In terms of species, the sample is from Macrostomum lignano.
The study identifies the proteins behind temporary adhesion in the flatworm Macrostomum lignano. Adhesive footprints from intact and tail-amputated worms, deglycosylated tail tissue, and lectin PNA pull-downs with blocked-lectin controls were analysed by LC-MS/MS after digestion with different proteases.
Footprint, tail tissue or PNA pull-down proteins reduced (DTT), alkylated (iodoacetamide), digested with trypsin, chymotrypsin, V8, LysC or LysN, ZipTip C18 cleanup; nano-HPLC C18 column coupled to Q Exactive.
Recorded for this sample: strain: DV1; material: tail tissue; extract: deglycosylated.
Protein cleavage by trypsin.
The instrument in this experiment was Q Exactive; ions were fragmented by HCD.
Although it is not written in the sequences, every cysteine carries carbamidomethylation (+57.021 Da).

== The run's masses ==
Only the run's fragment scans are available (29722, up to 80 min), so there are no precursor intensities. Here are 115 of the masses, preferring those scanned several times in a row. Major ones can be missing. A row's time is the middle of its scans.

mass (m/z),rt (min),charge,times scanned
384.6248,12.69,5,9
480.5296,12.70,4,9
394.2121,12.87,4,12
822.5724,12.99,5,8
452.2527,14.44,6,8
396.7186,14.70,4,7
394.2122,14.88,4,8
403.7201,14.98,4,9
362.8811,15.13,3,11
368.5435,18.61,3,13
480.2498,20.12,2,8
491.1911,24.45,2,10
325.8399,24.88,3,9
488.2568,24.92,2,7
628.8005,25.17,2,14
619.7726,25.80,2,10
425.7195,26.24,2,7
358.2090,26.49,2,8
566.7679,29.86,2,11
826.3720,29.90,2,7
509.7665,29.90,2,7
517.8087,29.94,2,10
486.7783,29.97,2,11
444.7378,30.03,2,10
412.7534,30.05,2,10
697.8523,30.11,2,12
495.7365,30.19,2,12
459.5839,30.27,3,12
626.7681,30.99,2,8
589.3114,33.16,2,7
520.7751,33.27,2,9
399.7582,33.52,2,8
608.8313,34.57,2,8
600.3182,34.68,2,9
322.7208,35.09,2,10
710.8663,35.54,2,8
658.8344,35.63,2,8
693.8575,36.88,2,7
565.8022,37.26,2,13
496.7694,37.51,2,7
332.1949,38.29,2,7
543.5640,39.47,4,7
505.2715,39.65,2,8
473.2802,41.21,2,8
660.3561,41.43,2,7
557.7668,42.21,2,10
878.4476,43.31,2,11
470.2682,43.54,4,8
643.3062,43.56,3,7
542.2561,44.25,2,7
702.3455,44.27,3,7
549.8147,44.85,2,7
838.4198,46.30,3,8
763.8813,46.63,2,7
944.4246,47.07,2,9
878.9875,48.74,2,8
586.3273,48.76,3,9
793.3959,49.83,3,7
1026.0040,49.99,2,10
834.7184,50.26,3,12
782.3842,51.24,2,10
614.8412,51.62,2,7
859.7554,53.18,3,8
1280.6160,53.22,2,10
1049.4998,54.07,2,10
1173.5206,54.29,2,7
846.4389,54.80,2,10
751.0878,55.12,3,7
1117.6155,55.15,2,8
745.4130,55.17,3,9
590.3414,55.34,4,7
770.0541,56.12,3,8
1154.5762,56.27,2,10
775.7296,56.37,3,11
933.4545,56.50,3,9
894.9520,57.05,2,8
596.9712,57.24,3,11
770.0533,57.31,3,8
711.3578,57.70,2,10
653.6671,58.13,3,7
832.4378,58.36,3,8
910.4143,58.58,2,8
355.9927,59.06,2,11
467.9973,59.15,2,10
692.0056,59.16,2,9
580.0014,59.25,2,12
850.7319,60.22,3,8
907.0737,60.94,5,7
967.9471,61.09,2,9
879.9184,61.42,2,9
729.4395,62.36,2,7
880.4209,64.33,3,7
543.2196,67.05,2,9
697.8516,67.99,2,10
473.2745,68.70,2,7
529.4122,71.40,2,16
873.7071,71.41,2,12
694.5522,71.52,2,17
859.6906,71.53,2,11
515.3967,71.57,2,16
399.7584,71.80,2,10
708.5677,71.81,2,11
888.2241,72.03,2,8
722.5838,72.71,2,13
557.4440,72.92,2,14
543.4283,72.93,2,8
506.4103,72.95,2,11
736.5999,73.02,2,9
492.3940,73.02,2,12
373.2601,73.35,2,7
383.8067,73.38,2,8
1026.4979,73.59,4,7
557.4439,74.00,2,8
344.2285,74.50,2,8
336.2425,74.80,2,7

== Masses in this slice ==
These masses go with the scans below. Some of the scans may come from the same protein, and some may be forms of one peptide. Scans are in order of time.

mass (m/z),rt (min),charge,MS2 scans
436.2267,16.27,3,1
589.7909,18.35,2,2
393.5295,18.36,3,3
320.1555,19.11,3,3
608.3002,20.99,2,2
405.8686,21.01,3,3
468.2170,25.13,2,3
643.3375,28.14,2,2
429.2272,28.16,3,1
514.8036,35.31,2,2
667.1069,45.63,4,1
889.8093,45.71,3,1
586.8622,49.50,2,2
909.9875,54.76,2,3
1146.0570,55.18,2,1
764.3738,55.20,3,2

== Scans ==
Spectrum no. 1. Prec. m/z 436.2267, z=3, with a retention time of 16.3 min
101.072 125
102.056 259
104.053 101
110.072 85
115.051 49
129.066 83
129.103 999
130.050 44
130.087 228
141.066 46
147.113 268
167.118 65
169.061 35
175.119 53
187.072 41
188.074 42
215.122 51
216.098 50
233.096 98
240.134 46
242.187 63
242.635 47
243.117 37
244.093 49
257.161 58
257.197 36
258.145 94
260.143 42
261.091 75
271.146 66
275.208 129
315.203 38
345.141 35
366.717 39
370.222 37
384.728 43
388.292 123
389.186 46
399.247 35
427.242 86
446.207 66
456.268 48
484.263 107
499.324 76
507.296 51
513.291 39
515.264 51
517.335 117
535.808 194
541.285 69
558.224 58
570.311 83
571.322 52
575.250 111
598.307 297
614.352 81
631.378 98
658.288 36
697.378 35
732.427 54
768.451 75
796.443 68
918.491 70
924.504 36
Putative IDs:
1. KMEGETNELKK (confidence 99%)
Identified fragments:
* 102.06 = E immonium
* 104.05 = M immonium
* 129.10 = y1-H2O
* 130.09 = y1-NH3
* 147.11 = y1
* 243.12 = b2-NH3
* 257.20 = y2-H2O
* 260.14 = b2
* 275.21 = y2
* 345.14 = int(ETN)
* 366.72 = y6 2+
* 388.29 = y3
* 389.19 = b3
* 446.21 = b4
* 499.32 = y4-H2O
* 515.26 = y9-H2O 2+
* 517.34 = y4
* 558.22 = b5-NH3
* 575.25 = b5
* 614.35 = y5-NH3
* 631.38 = y5
* 658.29 = b6-H2O
* 732.43 = y6
* 918.49 = y8

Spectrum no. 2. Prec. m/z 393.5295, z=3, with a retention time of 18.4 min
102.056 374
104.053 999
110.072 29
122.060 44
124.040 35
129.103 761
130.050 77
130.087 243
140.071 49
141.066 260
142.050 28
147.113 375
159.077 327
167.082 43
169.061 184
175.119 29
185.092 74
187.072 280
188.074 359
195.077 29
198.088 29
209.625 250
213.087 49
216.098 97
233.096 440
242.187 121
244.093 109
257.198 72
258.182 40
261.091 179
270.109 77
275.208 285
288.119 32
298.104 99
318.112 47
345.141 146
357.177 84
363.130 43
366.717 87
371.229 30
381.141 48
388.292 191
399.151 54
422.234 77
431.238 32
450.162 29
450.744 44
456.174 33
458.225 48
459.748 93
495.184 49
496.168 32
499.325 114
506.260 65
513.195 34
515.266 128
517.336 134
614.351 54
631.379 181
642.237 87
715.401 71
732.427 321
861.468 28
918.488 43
Against scan 1, this peptide measures about 128.09 Da lighter. Recurring here: scan 1's y1, y2, y3, y4, y5, y6, y6 2+ and y8. Moved by the same mass: that scan's b3 to 261.09 (b2 here), b4 to 318.11 (b3 here).
Putative IDs:
1. MEGETNELKK (confidence 99%)
Identified fragments:
* 102.06 = E immonium
* 104.05 = M immonium
* 129.10 = y1-H2O
* 130.09 = y1-NH3
* 147.11 = y1
* 159.08 = int(EG-CO)
* 169.06 = int(EG-H2O)
* 187.07 = int(EG)
* 198.09 = int(TN-H2O)
* 216.10 = int(TN)
* 233.10 = a2
* 242.19 = int(LK)
* 244.09 = int(NE)
* 257.20 = y2-H2O
* 258.18 = y2-NH3
* 261.09 = b2
* 270.11 = int(GET-H2O)
* 275.21 = y2
* 288.12 = int(GET)
* 318.11 = b3
* 345.14 = int(ETN)
* 357.18 = int(NEL)
* 366.72 = y6 2+
* 371.23 = int(ELK)
* 388.29 = y3
* 422.23 = y7-H2O 2+
* 431.24 = y7 2+
* 450.74 = y8-H2O 2+
* 458.23 = int(TNEL)
* 459.75 = y8 2+
* 499.33 = y4-H2O
* 515.27 = y9-H2O 2+
* 517.34 = y4
* 614.35 = y5-NH3
* 631.38 = y5
* 715.40 = y6-NH3
* 732.43 = y6
* 861.47 = y7
* 918.49 = y8

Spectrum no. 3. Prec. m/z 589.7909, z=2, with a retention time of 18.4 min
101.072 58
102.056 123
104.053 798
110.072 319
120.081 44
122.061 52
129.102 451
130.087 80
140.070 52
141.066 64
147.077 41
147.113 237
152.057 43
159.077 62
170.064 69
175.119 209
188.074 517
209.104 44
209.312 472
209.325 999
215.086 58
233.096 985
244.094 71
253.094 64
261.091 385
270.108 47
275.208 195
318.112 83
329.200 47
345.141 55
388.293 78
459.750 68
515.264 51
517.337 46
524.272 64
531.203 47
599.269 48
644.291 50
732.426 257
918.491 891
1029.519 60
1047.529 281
The same neutral mass as scan 2, at another charge and at about the same time. Shared peaks include that scan's b3, y1, y2, y3, y4, y6, y8 and y8 2+.
Putative IDs:
1. MEGETNELKK (confidence 99%)
Identified fragments:
* 102.06 = E immonium
* 104.05 = M immonium
* 129.10 = y1-H2O
* 130.09 = y1-NH3
* 147.11 = y1
* 233.10 = a2
* 244.09 = int(NE)
* 261.09 = b2
* 275.21 = y2
* 318.11 = b3
* 345.14 = int(ETN)
* 388.29 = y3
* 459.75 = y8 2+
* 515.26 = y9-H2O 2+
* 517.34 = y4
* 524.27 = y9 2+
* 732.43 = y6
* 918.49 = y8
* 1029.52 = y9-H2O
* 1047.53 = y9

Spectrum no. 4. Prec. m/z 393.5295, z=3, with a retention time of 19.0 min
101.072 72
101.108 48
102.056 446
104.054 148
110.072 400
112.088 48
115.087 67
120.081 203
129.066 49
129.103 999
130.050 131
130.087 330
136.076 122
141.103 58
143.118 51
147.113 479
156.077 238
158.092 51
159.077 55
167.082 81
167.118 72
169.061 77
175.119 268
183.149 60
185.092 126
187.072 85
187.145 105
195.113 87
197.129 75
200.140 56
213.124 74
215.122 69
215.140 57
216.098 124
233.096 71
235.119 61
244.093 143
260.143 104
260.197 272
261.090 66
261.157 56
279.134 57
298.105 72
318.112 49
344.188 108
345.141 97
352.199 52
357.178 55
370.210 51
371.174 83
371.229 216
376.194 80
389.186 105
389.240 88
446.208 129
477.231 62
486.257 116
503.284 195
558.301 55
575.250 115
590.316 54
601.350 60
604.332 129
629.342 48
Relative to scan 1, this peptide measures about 128.09 Da lighter. Recurring here: scan 1's b2, b3, b4, b5 and y1. Moved by the same mass: that scan's y3 to 260.20 (y2 here), y4 to 389.24 (y3 here), y5 to 503.28 (y4 here), y6 to 604.33 (y5 here).
Putative IDs:
1. KMEGETNELK (confidence 99%)
Identified fragments:
* 101.11 = a1
* 102.06 = E immonium
* 104.05 = M immonium
* 129.10 = y1-H2O
* 130.09 = y1-NH3
* 147.11 = y1
* 260.14 = b2
* 260.20 = y2
* 318.11 = int(MEG)
* 345.14 = int(ETN)
* 357.18 = int(NEL)
* 371.17 = b3-H2O
* 371.23 = y3-H2O
* 389.19 = b3
* 389.24 = y3
* 446.21 = b4
* 486.26 = y4-NH3
* 503.28 = y4
* 575.25 = b5
* 604.33 = y5

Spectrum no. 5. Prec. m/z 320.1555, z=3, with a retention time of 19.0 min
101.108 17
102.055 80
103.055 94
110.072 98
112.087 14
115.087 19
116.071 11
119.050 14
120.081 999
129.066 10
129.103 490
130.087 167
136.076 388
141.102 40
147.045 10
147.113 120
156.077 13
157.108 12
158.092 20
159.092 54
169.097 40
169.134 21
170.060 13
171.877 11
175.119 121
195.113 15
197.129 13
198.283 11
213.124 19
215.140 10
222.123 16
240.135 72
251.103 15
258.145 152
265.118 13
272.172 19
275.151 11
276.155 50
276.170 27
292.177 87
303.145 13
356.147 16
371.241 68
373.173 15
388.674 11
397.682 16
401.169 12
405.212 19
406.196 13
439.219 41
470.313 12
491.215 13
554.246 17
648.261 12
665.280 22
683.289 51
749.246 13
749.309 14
Putative IDs:
1. FKEDYEK (confidence 99%)
Identified fragments:
* 101.11 = K immonium
* 102.06 = E immonium
* 120.08 = F immonium
* 129.10 = y1-H2O
* 130.09 = y1-NH3
* 136.08 = Y immonium
* 147.11 = y1
* 258.15 = y2-H2O
* 276.16 = y2
* 276.17 = b2
* 373.17 = int(KED)
* 397.68 = y6-NH3 2+
* 405.21 = b3
* 406.20 = y6 2+
* 439.22 = y3
* 554.25 = y4
* 683.29 = y5

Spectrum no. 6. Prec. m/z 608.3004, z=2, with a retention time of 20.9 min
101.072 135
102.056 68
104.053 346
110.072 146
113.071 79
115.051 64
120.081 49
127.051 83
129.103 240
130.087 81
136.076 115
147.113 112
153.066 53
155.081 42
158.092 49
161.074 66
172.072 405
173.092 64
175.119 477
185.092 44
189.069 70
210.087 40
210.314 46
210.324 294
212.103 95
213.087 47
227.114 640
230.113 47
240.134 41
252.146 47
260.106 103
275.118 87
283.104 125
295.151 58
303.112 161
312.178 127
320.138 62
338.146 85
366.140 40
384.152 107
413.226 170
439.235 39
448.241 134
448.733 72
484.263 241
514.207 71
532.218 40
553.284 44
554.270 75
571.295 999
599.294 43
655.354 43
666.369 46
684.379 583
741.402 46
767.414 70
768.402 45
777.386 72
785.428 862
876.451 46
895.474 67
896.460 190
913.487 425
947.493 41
Putative IDs:
1. GGGMQTISATHR (confidence 99%)
Identified fragments:
* 101.07 = Q immonium
* 104.05 = M immonium
* 110.07 = H immonium
* 115.05 = b2
* 155.08 = int(AT-H2O)
* 158.09 = y1-NH3
* 161.07 = int(GM-CO)
* 172.07 = b3
* 173.09 = int(AT)
* 175.12 = y1
* 189.07 = int(GM)
* 212.10 = int(QT-H2O)
* 230.11 = int(QT)
* 260.11 = int(MQ)
* 275.12 = a4
* 295.15 = y2-NH3
* 303.11 = b4
* 312.18 = y2
* 413.23 = y3
* 448.24 = y8-H2O 2+
* 448.73 = y8-NH3 2+
* 484.26 = y4
* 514.21 = b6-H2O
* 532.22 = b6
* 553.28 = y5-H2O
* 554.27 = y5-NH3
* 571.30 = y5
* 599.29 = prec-H2O 2+
* 666.37 = y6-H2O
* 684.38 = y6
* 767.41 = y7-H2O
* 768.40 = y7-NH3
* 785.43 = y7
* 895.47 = y8-H2O
* 896.46 = y8-NH3
* 913.49 = y8

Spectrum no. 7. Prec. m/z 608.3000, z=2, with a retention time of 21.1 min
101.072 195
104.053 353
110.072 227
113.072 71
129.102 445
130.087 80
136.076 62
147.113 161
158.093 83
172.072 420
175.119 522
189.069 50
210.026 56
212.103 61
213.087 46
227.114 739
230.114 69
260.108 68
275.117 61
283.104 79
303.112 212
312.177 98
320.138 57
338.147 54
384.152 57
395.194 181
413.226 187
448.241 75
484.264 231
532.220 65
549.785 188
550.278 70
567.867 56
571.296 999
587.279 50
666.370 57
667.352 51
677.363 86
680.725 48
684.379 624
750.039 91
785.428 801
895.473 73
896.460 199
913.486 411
Same precursor as scan 6 and at about the same time. The peaks in common include scan 6's y1, y2, y3, y4, y5, y6, y7 and y8.
Putative IDs:
1. GGGMQTISATHR (confidence 99%)
Identified fragments:
* 101.07 = Q immonium
* 104.05 = M immonium
* 110.07 = H immonium
* 158.09 = y1-NH3
* 172.07 = b3
* 175.12 = y1
* 189.07 = int(GM)
* 212.10 = int(QT-H2O)
* 230.11 = int(QT)
* 260.11 = int(MQ)
* 275.12 = a4
* 303.11 = b4
* 312.18 = y2
* 413.23 = y3
* 448.24 = y8-H2O 2+
* 484.26 = y4
* 532.22 = b6
* 571.30 = y5
* 666.37 = y6-H2O
* 667.35 = y6-NH3
* 684.38 = y6
* 785.43 = y7
* 895.47 = y8-H2O
* 896.46 = y8-NH3
* 913.49 = y8

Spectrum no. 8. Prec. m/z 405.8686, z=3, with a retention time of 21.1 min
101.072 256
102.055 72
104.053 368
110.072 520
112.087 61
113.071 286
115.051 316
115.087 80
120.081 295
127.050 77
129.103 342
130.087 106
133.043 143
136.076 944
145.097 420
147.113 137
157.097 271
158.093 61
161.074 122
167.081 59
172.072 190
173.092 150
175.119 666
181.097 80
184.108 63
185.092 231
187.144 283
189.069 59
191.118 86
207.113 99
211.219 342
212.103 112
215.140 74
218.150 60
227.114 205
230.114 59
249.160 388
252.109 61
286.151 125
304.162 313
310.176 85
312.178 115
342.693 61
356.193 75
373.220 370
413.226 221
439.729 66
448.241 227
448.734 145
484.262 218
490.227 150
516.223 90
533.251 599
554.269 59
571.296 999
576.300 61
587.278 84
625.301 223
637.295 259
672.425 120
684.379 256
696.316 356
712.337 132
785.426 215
The same neutral mass as scan 7, at another charge and at about the same time. The peaks in common include scan 7's b3, y1, y2, y3, y4, y5, y6 and y7.
Putative IDs:
1. GGGMQTISATHR (confidence 99%)
Identified fragments:
* 101.07 = Q immonium
* 104.05 = M immonium
* 110.07 = H immonium
* 112.09 = R-NH3 immonium
* 115.05 = b2
* 158.09 = y1-NH3
* 172.07 = b3
* 175.12 = y1
* 207.11 = y3 2+
* 286.15 = y5 2+
* 312.18 = y2
* 342.69 = y6 2+
* 413.23 = y3
* 448.24 = y8-H2O 2+
* 448.73 = y8-NH3 2+
* 484.26 = y4
* 554.27 = y5-NH3
* 571.30 = y5
* 684.38 = y6
* 785.43 = y7

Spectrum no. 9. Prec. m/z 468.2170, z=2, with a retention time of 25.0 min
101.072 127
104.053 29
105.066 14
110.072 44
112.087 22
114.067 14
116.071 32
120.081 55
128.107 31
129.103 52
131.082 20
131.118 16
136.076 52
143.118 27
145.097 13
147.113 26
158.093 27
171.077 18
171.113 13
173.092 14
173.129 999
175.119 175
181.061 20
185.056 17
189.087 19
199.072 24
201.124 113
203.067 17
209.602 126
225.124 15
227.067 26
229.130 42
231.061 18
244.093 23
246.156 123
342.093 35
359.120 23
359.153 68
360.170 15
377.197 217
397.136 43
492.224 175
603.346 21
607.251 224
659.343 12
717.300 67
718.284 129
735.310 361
Putative IDs:
1. SLQDDMAR (confidence 99%)
Identified fragments:
* 101.07 = Q immonium
* 104.05 = M immonium
* 112.09 = R-NH3 immonium
* 158.09 = y1-NH3
* 173.13 = a2
* 175.12 = y1
* 201.12 = b2
* 203.07 = int(DD-CO)
* 229.13 = y2-NH3
* 231.06 = int(DD)
* 244.09 = int(QD)
* 246.16 = y2
* 359.12 = int(QDD)
* 359.15 = y6-H2O 2+
* 360.17 = y3-NH3
* 377.20 = y3
* 492.22 = y4
* 607.25 = y5
* 717.30 = y6-H2O
* 718.28 = y6-NH3
* 735.31 = y6

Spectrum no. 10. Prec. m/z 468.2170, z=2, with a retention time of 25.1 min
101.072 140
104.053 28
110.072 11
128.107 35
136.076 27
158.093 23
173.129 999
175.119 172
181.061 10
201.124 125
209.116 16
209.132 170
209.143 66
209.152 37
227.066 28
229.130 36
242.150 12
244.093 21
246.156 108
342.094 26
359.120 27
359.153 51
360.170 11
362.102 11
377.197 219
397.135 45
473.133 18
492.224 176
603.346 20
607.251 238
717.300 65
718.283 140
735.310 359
Same precursor as scan 9 and at about the same time. Shared peaks include that scan's b2, y1, y2, y3, y4, y5 and y6.
Putative IDs:
1. SLQDDMAR (confidence 99%)
Identified fragments:
* 101.07 = Q immonium
* 104.05 = M immonium
* 158.09 = y1-NH3
* 173.13 = a2
* 175.12 = y1
* 201.12 = b2
* 229.13 = y2-NH3
* 242.15 = int(LQ)
* 244.09 = int(QD)
* 246.16 = y2
* 359.12 = int(QDD)
* 359.15 = y6-H2O 2+
* 360.17 = y3-NH3
* 362.10 = int(DDM)
* 377.20 = y3
* 492.22 = y4
* 607.25 = y5
* 717.30 = y6-H2O
* 718.28 = y6-NH3
* 735.31 = y6

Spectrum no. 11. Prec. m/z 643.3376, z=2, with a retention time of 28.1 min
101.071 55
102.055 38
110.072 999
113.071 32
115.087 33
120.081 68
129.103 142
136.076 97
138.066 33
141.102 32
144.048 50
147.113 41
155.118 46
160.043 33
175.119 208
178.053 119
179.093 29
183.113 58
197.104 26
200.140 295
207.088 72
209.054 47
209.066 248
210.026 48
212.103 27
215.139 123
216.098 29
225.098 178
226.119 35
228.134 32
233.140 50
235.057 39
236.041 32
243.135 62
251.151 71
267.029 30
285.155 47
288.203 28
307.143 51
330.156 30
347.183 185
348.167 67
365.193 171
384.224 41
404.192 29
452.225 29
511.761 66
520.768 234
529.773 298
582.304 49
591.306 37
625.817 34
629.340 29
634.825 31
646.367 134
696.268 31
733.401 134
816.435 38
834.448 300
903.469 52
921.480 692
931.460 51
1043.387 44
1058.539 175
Putative IDs:
1. NLHSTSPNFIR (confidence 99%)
Identified fragments:
* 110.07 = H immonium
* 120.08 = F immonium
* 175.12 = y1
* 197.10 = int(HS-CO)
* 200.14 = a2
* 207.09 = int(HS-H2O)
* 212.10 = int(PN)
* 225.10 = int(HS)
* 228.13 = b2
* 251.15 = int(LH)
* 288.20 = y2
* 347.18 = b3-H2O
* 348.17 = b3-NH3
* 365.19 = b3
* 452.23 = b4
* 520.77 = y9-H2O 2+
* 529.77 = y9 2+
* 629.34 = y5-NH3
* 634.83 = prec-NH3 2+
* 646.37 = y5
* 733.40 = y6
* 816.44 = y7-H2O
* 834.45 = y7
* 903.47 = y8-H2O
* 921.48 = y8
* 1058.54 = y9

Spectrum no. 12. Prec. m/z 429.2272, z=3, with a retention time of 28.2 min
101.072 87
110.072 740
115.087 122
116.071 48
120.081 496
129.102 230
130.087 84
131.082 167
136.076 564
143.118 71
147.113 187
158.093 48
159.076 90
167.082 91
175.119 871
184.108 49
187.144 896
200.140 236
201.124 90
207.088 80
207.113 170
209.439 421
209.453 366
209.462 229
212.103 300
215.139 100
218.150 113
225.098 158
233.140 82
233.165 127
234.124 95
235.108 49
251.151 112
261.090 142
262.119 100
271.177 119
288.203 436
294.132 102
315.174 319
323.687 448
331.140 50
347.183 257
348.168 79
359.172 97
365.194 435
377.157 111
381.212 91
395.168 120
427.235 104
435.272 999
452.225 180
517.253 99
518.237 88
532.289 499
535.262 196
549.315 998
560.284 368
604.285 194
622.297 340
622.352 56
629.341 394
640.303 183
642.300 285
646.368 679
The same neutral mass as scan 11, in a different charge state and at about the same time. Shared peaks include scan 11's b3, b4, y1, y2 and y5.
Putative IDs:
1. NLHSTSPNFIR (confidence 99%)
Identified fragments:
* 110.07 = H immonium
* 120.08 = F immonium
* 158.09 = y1-NH3
* 175.12 = y1
* 184.11 = int(PN-CO)
* 200.14 = a2
* 207.09 = int(HS-H2O)
* 212.10 = int(PN)
* 225.10 = int(HS)
* 234.12 = int(NF-CO)
* 251.15 = int(LH)
* 262.12 = int(NF)
* 271.18 = y2-NH3
* 288.20 = y2
* 315.17 = y5-NH3 2+
* 323.69 = y5 2+
* 347.18 = b3-H2O
* 348.17 = b3-NH3
* 359.17 = int(PNF)
* 365.19 = b3
* 435.27 = y3
* 452.23 = b4
* 532.29 = y4-NH3
* 535.26 = b5-H2O
* 549.32 = y4
* 622.30 = b6-H2O
* 629.34 = y5-NH3
* 640.30 = b6
* 646.37 = y5

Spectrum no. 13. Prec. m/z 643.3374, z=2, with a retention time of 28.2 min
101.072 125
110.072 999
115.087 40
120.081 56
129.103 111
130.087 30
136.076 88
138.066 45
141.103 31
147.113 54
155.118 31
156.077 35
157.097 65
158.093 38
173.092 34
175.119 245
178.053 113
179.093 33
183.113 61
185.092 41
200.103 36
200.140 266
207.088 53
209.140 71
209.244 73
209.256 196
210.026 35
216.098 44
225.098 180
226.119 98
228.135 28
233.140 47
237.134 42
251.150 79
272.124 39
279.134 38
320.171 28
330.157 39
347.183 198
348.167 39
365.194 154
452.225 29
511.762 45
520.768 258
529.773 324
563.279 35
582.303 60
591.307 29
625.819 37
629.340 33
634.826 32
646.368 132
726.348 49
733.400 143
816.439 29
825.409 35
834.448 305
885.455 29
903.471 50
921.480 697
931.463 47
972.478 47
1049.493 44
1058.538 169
The same precursor as scan 11 and at about the same time. Shared peaks include that scan's b4, y1, y5, y6, y7, y8, y9 and y9 2+.
Putative IDs:
1. NLHSTSPNFIR (confidence 99%)
Identified fragments:
* 110.07 = H immonium
* 120.08 = F immonium
* 157.10 = int(SP-CO)
* 158.09 = y1-NH3
* 175.12 = y1
* 185.09 = int(SP)
* 200.14 = a2
* 207.09 = int(HS-H2O)
* 225.10 = int(HS)
* 228.14 = b2
* 251.15 = int(LH)
* 347.18 = b3-H2O
* 348.17 = b3-NH3
* 365.19 = b3
* 452.23 = b4
* 520.77 = y9-H2O 2+
* 529.77 = y9 2+
* 629.34 = y5-NH3
* 634.83 = prec-NH3 2+
* 646.37 = y5
* 733.40 = y6
* 816.44 = y7-H2O
* 834.45 = y7
* 903.47 = y8-H2O
* 921.48 = y8
* 1058.54 = y9

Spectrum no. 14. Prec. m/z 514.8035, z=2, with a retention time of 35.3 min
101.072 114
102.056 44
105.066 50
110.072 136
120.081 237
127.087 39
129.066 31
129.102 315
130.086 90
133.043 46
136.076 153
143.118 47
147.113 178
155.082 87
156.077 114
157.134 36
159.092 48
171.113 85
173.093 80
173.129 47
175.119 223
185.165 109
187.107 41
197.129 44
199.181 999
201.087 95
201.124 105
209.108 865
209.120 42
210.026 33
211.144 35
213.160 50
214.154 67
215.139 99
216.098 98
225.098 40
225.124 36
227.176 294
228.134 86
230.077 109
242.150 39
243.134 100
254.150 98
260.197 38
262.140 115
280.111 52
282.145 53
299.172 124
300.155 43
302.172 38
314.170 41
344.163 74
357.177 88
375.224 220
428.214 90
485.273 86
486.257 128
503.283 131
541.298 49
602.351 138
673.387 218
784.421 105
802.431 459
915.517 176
Putative IDs:
1. ILEAVQLDK (confidence 99%)
Identified fragments:
* 101.07 = Q immonium
* 102.06 = E immonium
* 129.10 = y1-H2O
* 130.09 = y1-NH3
* 143.12 = int(AV-CO)
* 147.11 = y1
* 171.11 = int(AV)
* 173.09 = int(EA-CO)
* 199.18 = a2
* 201.09 = int(EA)
* 214.15 = int(QL-CO)
* 215.14 = int(LE-CO)
* 225.12 = int(LE-H2O)
* 227.18 = b2
* 228.13 = int(VQ)
* 242.15 = int(QL)
* 243.13 = int(LE)
* 262.14 = y2
* 282.15 = int(EAV-H2O)
* 299.17 = int(AVQ)
* 300.16 = int(EAV)
* 314.17 = int(LEA)
* 357.18 = int(QLD)
* 375.22 = y3
* 428.21 = int(EAVQ)
* 485.27 = y4-H2O
* 486.26 = y4-NH3
* 503.28 = y4
* 602.35 = y5
* 673.39 = y6
* 784.42 = y7-H2O
* 802.43 = y7
* 915.52 = y8

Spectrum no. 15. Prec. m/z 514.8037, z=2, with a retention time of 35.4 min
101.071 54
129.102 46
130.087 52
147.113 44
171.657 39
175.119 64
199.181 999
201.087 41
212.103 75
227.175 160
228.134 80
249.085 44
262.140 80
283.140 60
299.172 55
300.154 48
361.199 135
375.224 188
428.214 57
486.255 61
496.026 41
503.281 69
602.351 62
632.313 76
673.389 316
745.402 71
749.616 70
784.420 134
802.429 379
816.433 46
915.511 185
The same precursor as scan 14 and at about the same time. Recurring here: scan 14's y1, y2, y3, y4, y5, y6, y7 and y8.
Putative IDs:
1. ILEAVQLDK (confidence 99%)
Identified fragments:
* 101.07 = Q immonium
* 129.10 = y1-H2O
* 130.09 = y1-NH3
* 147.11 = y1
* 199.18 = a2
* 201.09 = int(EA)
* 227.18 = b2
* 228.13 = int(VQ)
* 262.14 = y2
* 299.17 = int(AVQ)
* 300.15 = int(EAV)
* 375.22 = y3
* 428.21 = int(EAVQ)
* 486.26 = y4-NH3
* 503.28 = y4
* 602.35 = y5
* 673.39 = y6
* 784.42 = y7-H2O
* 802.43 = y7
* 915.51 = y8
Further peaks fit a co-eluting peptide: NPALAAEWR [z=2] - y1 175.12, b2 212.10, b3 283.14, y2 361.20, y5 632.31, y6 745.40, y7 816.43

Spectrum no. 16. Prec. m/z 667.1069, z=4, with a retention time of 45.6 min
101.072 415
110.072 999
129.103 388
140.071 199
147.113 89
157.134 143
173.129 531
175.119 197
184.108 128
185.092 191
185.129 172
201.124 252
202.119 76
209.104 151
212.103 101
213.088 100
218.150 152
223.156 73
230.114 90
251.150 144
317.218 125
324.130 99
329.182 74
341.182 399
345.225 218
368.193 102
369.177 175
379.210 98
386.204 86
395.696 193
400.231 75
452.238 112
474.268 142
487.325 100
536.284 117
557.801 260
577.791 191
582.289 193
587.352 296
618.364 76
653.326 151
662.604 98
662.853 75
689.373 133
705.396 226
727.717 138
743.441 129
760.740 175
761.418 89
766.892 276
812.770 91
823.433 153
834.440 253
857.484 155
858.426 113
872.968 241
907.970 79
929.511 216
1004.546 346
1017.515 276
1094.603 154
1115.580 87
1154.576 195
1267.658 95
Putative IDs:
1. QTGVVDAHLVLHQLHCNGVLEGIR (confidence 99%)
Identified fragments:
* 101.07 = a1
* 110.07 = H immonium
* 175.12 = y1
* 202.12 = a2
* 209.10 = int(AH)
* 212.10 = b2-H2O
* 213.09 = b2-NH3
* 223.16 = int(HL-CO)
* 230.11 = b2
* 251.15 = int(HL)
* 324.13 = int(DAH)
* 345.23 = y3
* 368.19 = b4-H2O
* 369.18 = b4-NH3
* 379.21 = int(LHQ)
* 386.20 = b4
* 395.70 = b8-H2O 2+
* 452.24 = b9-H2O 2+
* 474.27 = y4
* 577.79 = y10 2+
* 582.29 = b6-H2O
* 587.35 = y5
* 653.33 = b7-H2O
* 662.60 = prec-H2O 4+
* 662.85 = prec-NH3 4+
* 689.37 = y18 3+
* 727.72 = y19 3+
* 743.44 = y7
* 760.74 = y20 3+
* 766.89 = y13 2+
* 812.77 = y22 3+
* 823.43 = y14 2+
* 857.48 = y8
* 872.97 = y15 2+
* 929.51 = y16 2+
* 1017.52 = y9
* 1154.58 = y10
* 1267.66 = y11

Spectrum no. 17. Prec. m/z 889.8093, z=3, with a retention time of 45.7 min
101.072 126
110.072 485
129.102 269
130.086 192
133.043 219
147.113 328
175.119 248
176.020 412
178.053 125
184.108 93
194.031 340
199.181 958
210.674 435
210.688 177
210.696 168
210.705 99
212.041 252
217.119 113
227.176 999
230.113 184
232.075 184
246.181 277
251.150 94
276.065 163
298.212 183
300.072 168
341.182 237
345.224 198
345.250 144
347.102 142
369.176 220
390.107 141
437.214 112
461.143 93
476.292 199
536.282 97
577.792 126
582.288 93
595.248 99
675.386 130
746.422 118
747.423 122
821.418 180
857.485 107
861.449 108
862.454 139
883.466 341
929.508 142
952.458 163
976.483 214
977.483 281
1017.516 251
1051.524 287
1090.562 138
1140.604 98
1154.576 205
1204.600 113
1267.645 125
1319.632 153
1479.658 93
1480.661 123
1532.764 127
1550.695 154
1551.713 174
Putative IDs:
1. QTGVVDAHLVLHQLHCNGVLEGIR as its M+2 isotope (confidence 90%)
Identified fragments:
* 101.07 = a1
* 110.07 = H immonium
* 133.04 = C(cam) immonium
* 175.12 = y1
* 230.11 = b2
* 345.22 = y3
* 369.18 = b4-NH3
* 437.21 = int(DAHL)
* 577.79 = y10 2+
* 582.29 = b6-H2O
* 857.49 = y8
* 883.47 = prec-NH3 3+
* 929.51 = y16 2+
* 1017.52 = y9
* 1140.60 = y20 2+
* 1154.58 = y10
* 1532.76 = y13

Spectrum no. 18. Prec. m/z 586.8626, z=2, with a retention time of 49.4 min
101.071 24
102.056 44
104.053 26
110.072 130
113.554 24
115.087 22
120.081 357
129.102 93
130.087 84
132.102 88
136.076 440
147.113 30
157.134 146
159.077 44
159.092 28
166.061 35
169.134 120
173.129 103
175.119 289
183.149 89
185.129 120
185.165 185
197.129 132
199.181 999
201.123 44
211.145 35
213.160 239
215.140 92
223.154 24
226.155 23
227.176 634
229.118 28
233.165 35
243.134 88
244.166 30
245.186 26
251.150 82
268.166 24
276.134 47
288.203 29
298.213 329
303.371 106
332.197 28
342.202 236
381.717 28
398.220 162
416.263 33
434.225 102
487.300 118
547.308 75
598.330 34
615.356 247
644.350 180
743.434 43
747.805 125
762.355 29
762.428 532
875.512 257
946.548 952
Putative IDs:
1. IIALFQAQIR (confidence 99%)
Identified fragments:
* 101.07 = Q immonium
* 120.08 = F immonium
* 157.13 = int(IA-CO)
* 175.12 = y1
* 185.13 = int(IA)
* 199.18 = a2
* 227.18 = b2
* 276.13 = int(FQ)
* 288.20 = y2
* 298.21 = b3
* 332.20 = int(ALF)
* 381.72 = y6 2+
* 416.26 = y3
* 487.30 = y4
* 598.33 = y5-NH3
* 615.36 = y5
* 762.43 = y6
* 875.51 = y7
* 946.55 = y8
Further peaks fit a co-eluting peptide: IHFPLATYAPVISAEK [z=3] - y1 147.11, b2 251.15, b3 398.22, y4 434.23, y5 547.31, y7 743.43

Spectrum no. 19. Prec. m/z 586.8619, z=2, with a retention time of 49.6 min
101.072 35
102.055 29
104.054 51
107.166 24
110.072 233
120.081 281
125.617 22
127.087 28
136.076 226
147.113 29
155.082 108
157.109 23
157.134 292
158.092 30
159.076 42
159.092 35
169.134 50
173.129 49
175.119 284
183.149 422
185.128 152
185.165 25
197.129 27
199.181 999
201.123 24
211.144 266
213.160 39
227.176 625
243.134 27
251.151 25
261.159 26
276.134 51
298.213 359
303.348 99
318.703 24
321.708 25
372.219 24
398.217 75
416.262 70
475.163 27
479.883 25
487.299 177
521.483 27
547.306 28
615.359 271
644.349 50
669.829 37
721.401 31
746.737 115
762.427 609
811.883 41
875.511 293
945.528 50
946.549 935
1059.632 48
The same precursor as scan 18 and at about the same time. Shared peaks include that scan's b3, y1, y3, y4, y5, y6, y7 and y8.
Putative IDs:
1. IIALFQAQIR (confidence 99%)
Identified fragments:
* 101.07 = Q immonium
* 120.08 = F immonium
* 157.11 = y1-H2O
* 157.13 = int(IA-CO)
* 158.09 = y1-NH3
* 175.12 = y1
* 185.13 = int(IA)
* 199.18 = a2
* 227.18 = b2
* 261.16 = int(LF)
* 276.13 = int(FQ)
* 298.21 = b3
* 416.26 = y3
* 487.30 = y4
* 615.36 = y5
* 762.43 = y6
* 875.51 = y7
* 946.55 = y8
* 1059.63 = y9

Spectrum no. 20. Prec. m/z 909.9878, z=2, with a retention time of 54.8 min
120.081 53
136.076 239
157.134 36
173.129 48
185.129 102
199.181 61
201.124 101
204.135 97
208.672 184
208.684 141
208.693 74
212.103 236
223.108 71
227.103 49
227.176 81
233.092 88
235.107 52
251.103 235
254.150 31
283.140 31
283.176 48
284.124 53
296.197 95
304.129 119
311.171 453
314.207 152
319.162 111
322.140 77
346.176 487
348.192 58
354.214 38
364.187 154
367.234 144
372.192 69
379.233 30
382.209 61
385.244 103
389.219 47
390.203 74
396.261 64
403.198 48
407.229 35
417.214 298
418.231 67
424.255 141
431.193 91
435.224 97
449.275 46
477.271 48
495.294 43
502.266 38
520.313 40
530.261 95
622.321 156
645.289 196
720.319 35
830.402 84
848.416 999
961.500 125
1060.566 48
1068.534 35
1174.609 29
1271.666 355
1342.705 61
Putative IDs:
1. YSILAPNVIPEGFVDGK (confidence 99%)
Identified fragments:
* 120.08 = F immonium
* 136.08 = Y immonium
* 157.13 = int(LA-CO)
* 173.13 = int(SI-CO)
* 185.13 = int(LA)
* 199.18 = int(IL-CO)
* 201.12 = int(SI)
* 204.14 = y2
* 212.10 = int(PN)
* 223.11 = a2
* 227.10 = int(PE)
* 227.18 = int(IL)
* 233.09 = b2-H2O
* 251.10 = b2
* 283.14 = int(APN)
* 284.12 = int(PEG)
* 296.20 = int(SIL-H2O)
* 311.17 = int(PNV)
* 314.21 = int(SIL)
* 319.16 = y3
* 346.18 = b3-H2O
* 364.19 = b3
* 382.21 = int(APNV)
* 385.24 = int(SILA)
* 418.23 = y4
* 424.26 = int(PNVI)
* 431.19 = int(PEGF)
* 449.28 = a4
* 477.27 = b4
* 530.26 = int(PEGFV)
* 622.32 = y6
* 645.29 = int(PEGFVD)
* 830.40 = y8-H2O
* 848.42 = y8
* 961.50 = y9
* 1060.57 = y10
* 1174.61 = y11
* 1271.67 = y12
* 1342.71 = y13

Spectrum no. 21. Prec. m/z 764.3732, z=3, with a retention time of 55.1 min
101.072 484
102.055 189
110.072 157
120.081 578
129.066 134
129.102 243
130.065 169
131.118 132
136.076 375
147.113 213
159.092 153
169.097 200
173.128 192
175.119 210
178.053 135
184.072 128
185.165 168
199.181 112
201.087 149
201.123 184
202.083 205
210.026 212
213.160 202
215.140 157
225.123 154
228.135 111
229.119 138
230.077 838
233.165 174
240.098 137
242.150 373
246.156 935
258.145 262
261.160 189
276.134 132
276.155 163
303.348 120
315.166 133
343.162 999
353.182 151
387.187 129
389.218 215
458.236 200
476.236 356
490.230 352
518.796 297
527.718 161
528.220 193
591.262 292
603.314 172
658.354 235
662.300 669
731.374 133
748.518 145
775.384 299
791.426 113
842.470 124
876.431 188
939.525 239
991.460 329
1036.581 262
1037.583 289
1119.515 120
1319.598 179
Putative IDs:
1. NDIFLQLQAEQDTLADAEEK (confidence 99%)
Identified fragments:
* 101.07 = Q immonium
* 102.06 = E immonium
* 120.08 = F immonium
* 129.10 = y1-H2O
* 147.11 = y1
* 201.09 = int(AE)
* 201.12 = int(DI-CO)
* 202.08 = a2
* 215.14 = int(TL)
* 229.12 = int(DI)
* 230.08 = b2
* 233.17 = int(IF-CO)
* 242.15 = int(LQ)
* 258.15 = y2-H2O
* 261.16 = int(IF)
* 276.16 = y2
* 315.17 = a3
* 343.16 = b3
* 387.19 = y3-H2O
* 389.22 = int(FLQ)
* 476.24 = y4
* 490.23 = b4
* 591.26 = y5
* 603.31 = b5
* 662.30 = y6
* 731.37 = b6
* 775.38 = y7
* 876.43 = y8
* 991.46 = y9
* 1119.52 = y10
* 1319.60 = y12

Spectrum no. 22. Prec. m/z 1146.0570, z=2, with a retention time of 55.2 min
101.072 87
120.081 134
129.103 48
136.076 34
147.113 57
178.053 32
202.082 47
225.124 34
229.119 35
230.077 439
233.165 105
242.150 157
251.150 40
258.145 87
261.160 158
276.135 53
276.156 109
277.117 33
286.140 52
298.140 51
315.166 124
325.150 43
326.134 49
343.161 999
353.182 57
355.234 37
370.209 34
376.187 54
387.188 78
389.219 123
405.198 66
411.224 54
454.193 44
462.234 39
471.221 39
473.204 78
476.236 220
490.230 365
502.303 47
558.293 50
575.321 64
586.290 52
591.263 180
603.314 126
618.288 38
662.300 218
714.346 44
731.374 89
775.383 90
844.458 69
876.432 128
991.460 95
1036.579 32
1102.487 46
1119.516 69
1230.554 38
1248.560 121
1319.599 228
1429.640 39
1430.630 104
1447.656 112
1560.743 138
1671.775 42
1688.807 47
Same neutral mass as scan 21, in a different charge state and at about the same time. Shared peaks include that scan's y4, y5, y6, y7, y8, y9, y10 and y12.
Putative IDs:
1. NDIFLQLQAEQDTLADAEEK (confidence 99%)
Identified fragments:
* 101.07 = Q immonium
* 120.08 = F immonium
* 129.10 = y1-H2O
* 147.11 = y1
* 202.08 = a2
* 229.12 = int(DI)
* 230.08 = b2
* 233.17 = int(IF-CO)
* 242.15 = int(LQ)
* 258.15 = y2-H2O
* 261.16 = int(IF)
* 276.16 = y2
* 315.17 = a3
* 325.15 = b3-H2O
* 326.13 = b3-NH3
* 343.16 = b3
* 355.23 = int(LQL)
* 370.21 = int(QLQ)
* 376.19 = int(DIF)
* 387.19 = y3-H2O
* 389.22 = int(FLQ)
* 405.20 = y3
* 462.23 = a4
* 473.20 = b4-NH3
* 476.24 = y4
* 490.23 = b4
* 502.30 = int(IFLQ)
* 575.32 = a5
* 586.29 = b5-NH3
* 591.26 = y5
* 603.31 = b5
* 662.30 = y6
* 714.35 = b6-NH3
* 731.37 = b6
* 775.38 = y7
* 844.46 = b7
* 876.43 = y8
* 991.46 = y9
* 1102.49 = y10-NH3
* 1119.52 = y10
* 1230.55 = y11-H2O
* 1248.56 = y11
* 1319.60 = y12
* 1429.64 = y13-H2O
* 1430.63 = y13-NH3
* 1447.66 = y13
* 1560.74 = y14
* 1671.78 = y15-NH3
* 1688.81 = y15

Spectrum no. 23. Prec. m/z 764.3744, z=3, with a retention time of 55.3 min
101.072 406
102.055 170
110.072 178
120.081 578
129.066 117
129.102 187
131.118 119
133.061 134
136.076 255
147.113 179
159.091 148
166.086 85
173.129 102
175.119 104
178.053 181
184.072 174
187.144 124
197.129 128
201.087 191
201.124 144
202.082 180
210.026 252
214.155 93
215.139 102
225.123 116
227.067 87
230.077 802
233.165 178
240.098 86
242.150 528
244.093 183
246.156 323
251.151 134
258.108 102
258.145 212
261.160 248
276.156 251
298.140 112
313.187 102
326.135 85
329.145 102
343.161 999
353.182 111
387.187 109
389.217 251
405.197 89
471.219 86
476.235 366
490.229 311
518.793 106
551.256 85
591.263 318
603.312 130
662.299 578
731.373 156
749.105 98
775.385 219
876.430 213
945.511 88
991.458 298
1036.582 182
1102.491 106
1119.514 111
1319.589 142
The same neutral mass as scan 22, at another charge and at about the same time. The peaks in common include scan 22's y4, y5, y6, y7, y8, y9, y10 and y12.
Putative IDs:
1. NDIFLQLQAEQDTLADAEEK (confidence 99%)
Identified fragments:
* 101.07 = Q immonium
* 102.06 = E immonium
* 120.08 = F immonium
* 129.10 = y1-H2O
* 147.11 = y1
* 187.14 = int(TL-CO)
* 197.13 = int(TL-H2O)
* 201.09 = int(AE)
* 202.08 = a2
* 214.16 = int(LQ-CO)
* 215.14 = int(TL)
* 230.08 = b2
* 233.17 = int(IF-CO)
* 240.10 = int(EQ-H2O)
* 242.15 = int(LQ)
* 244.09 = int(QD)
* 258.11 = int(EQ)
* 258.15 = y2-H2O
* 261.16 = int(IF)
* 276.16 = y2
* 313.19 = int(LQA)
* 326.14 = b3-NH3
* 329.15 = int(QAE)
* 343.16 = b3
* 387.19 = y3-H2O
* 389.22 = int(FLQ)
* 405.20 = y3
* 476.24 = y4
* 490.23 = b4
* 551.26 = y10-H2O 2+
* 591.26 = y5
* 603.31 = b5
* 662.30 = y6
* 731.37 = b6
* 775.39 = y7
* 876.43 = y8
* 991.46 = y9
* 1102.49 = y10-NH3
* 1119.51 = y10
* 1319.59 = y12

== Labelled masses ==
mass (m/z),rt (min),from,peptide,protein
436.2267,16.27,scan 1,KMEGETNELKK,Myosin heavy chain (A0A267EE99)
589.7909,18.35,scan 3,MEGETNELKK,Myosin heavy chain (A0A267EE99)
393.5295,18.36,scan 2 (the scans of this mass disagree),MEGETNELKK,Myosin heavy chain (A0A267EE99)
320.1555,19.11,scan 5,FKEDYEK,Myosin heavy chain (A0A267EE99)
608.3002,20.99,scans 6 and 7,GGGMQTISATHR,Myosin heavy chain (A0A267EE99)
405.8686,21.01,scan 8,GGGMQTISATHR,Myosin heavy chain (A0A267EE99)
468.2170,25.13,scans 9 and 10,SLQDDMAR,Myosin heavy chain (A0A267EE99)
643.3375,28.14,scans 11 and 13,NLHSTSPNFIR,Myosin heavy chain (A0A267EE99)
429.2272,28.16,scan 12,NLHSTSPNFIR,Myosin heavy chain (A0A267EE99)
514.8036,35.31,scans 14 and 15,ILEAVQLDK,Myosin heavy chain (A0A267EE99)
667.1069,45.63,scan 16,QTGVVDAHLVLHQLHCNGVLEGIR,Myosin heavy chain (A0A267EE99)
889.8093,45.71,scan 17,QTGVVDAHLVLHQLHCNGVLEGIR as its M+2 isotope,Myosin heavy chain (A0A267EE99)
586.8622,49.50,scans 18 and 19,IIALFQAQIR,Myosin heavy chain (A0A267EE99)
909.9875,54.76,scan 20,YSILAPNVIPEGFVDGK,Myosin heavy chain (A0A267EE99)
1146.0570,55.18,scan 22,NDIFLQLQAEQDTLADAEEK,Myosin heavy chain (A0A267EE99)
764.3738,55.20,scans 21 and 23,NDIFLQLQAEQDTLADAEEK,Myosin heavy chain (A0A267EE99)

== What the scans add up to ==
- Scans 1, 2, 3, 4, 5, 6, 7, 8, 9, 10, 11, 12, 13, 14, 15, 16, 17, 18, 19, 20, 21, 22 and 23: 12 peptides of Myosin heavy chain (BOX15_Mlig030327g1, A0A267EE99). These scans cover residues 639-650, 659-669, 678-701, 720-736, 742-750, 781-790, 856-862, 882-901, 939-949 and 974-981 of its 1943 residues.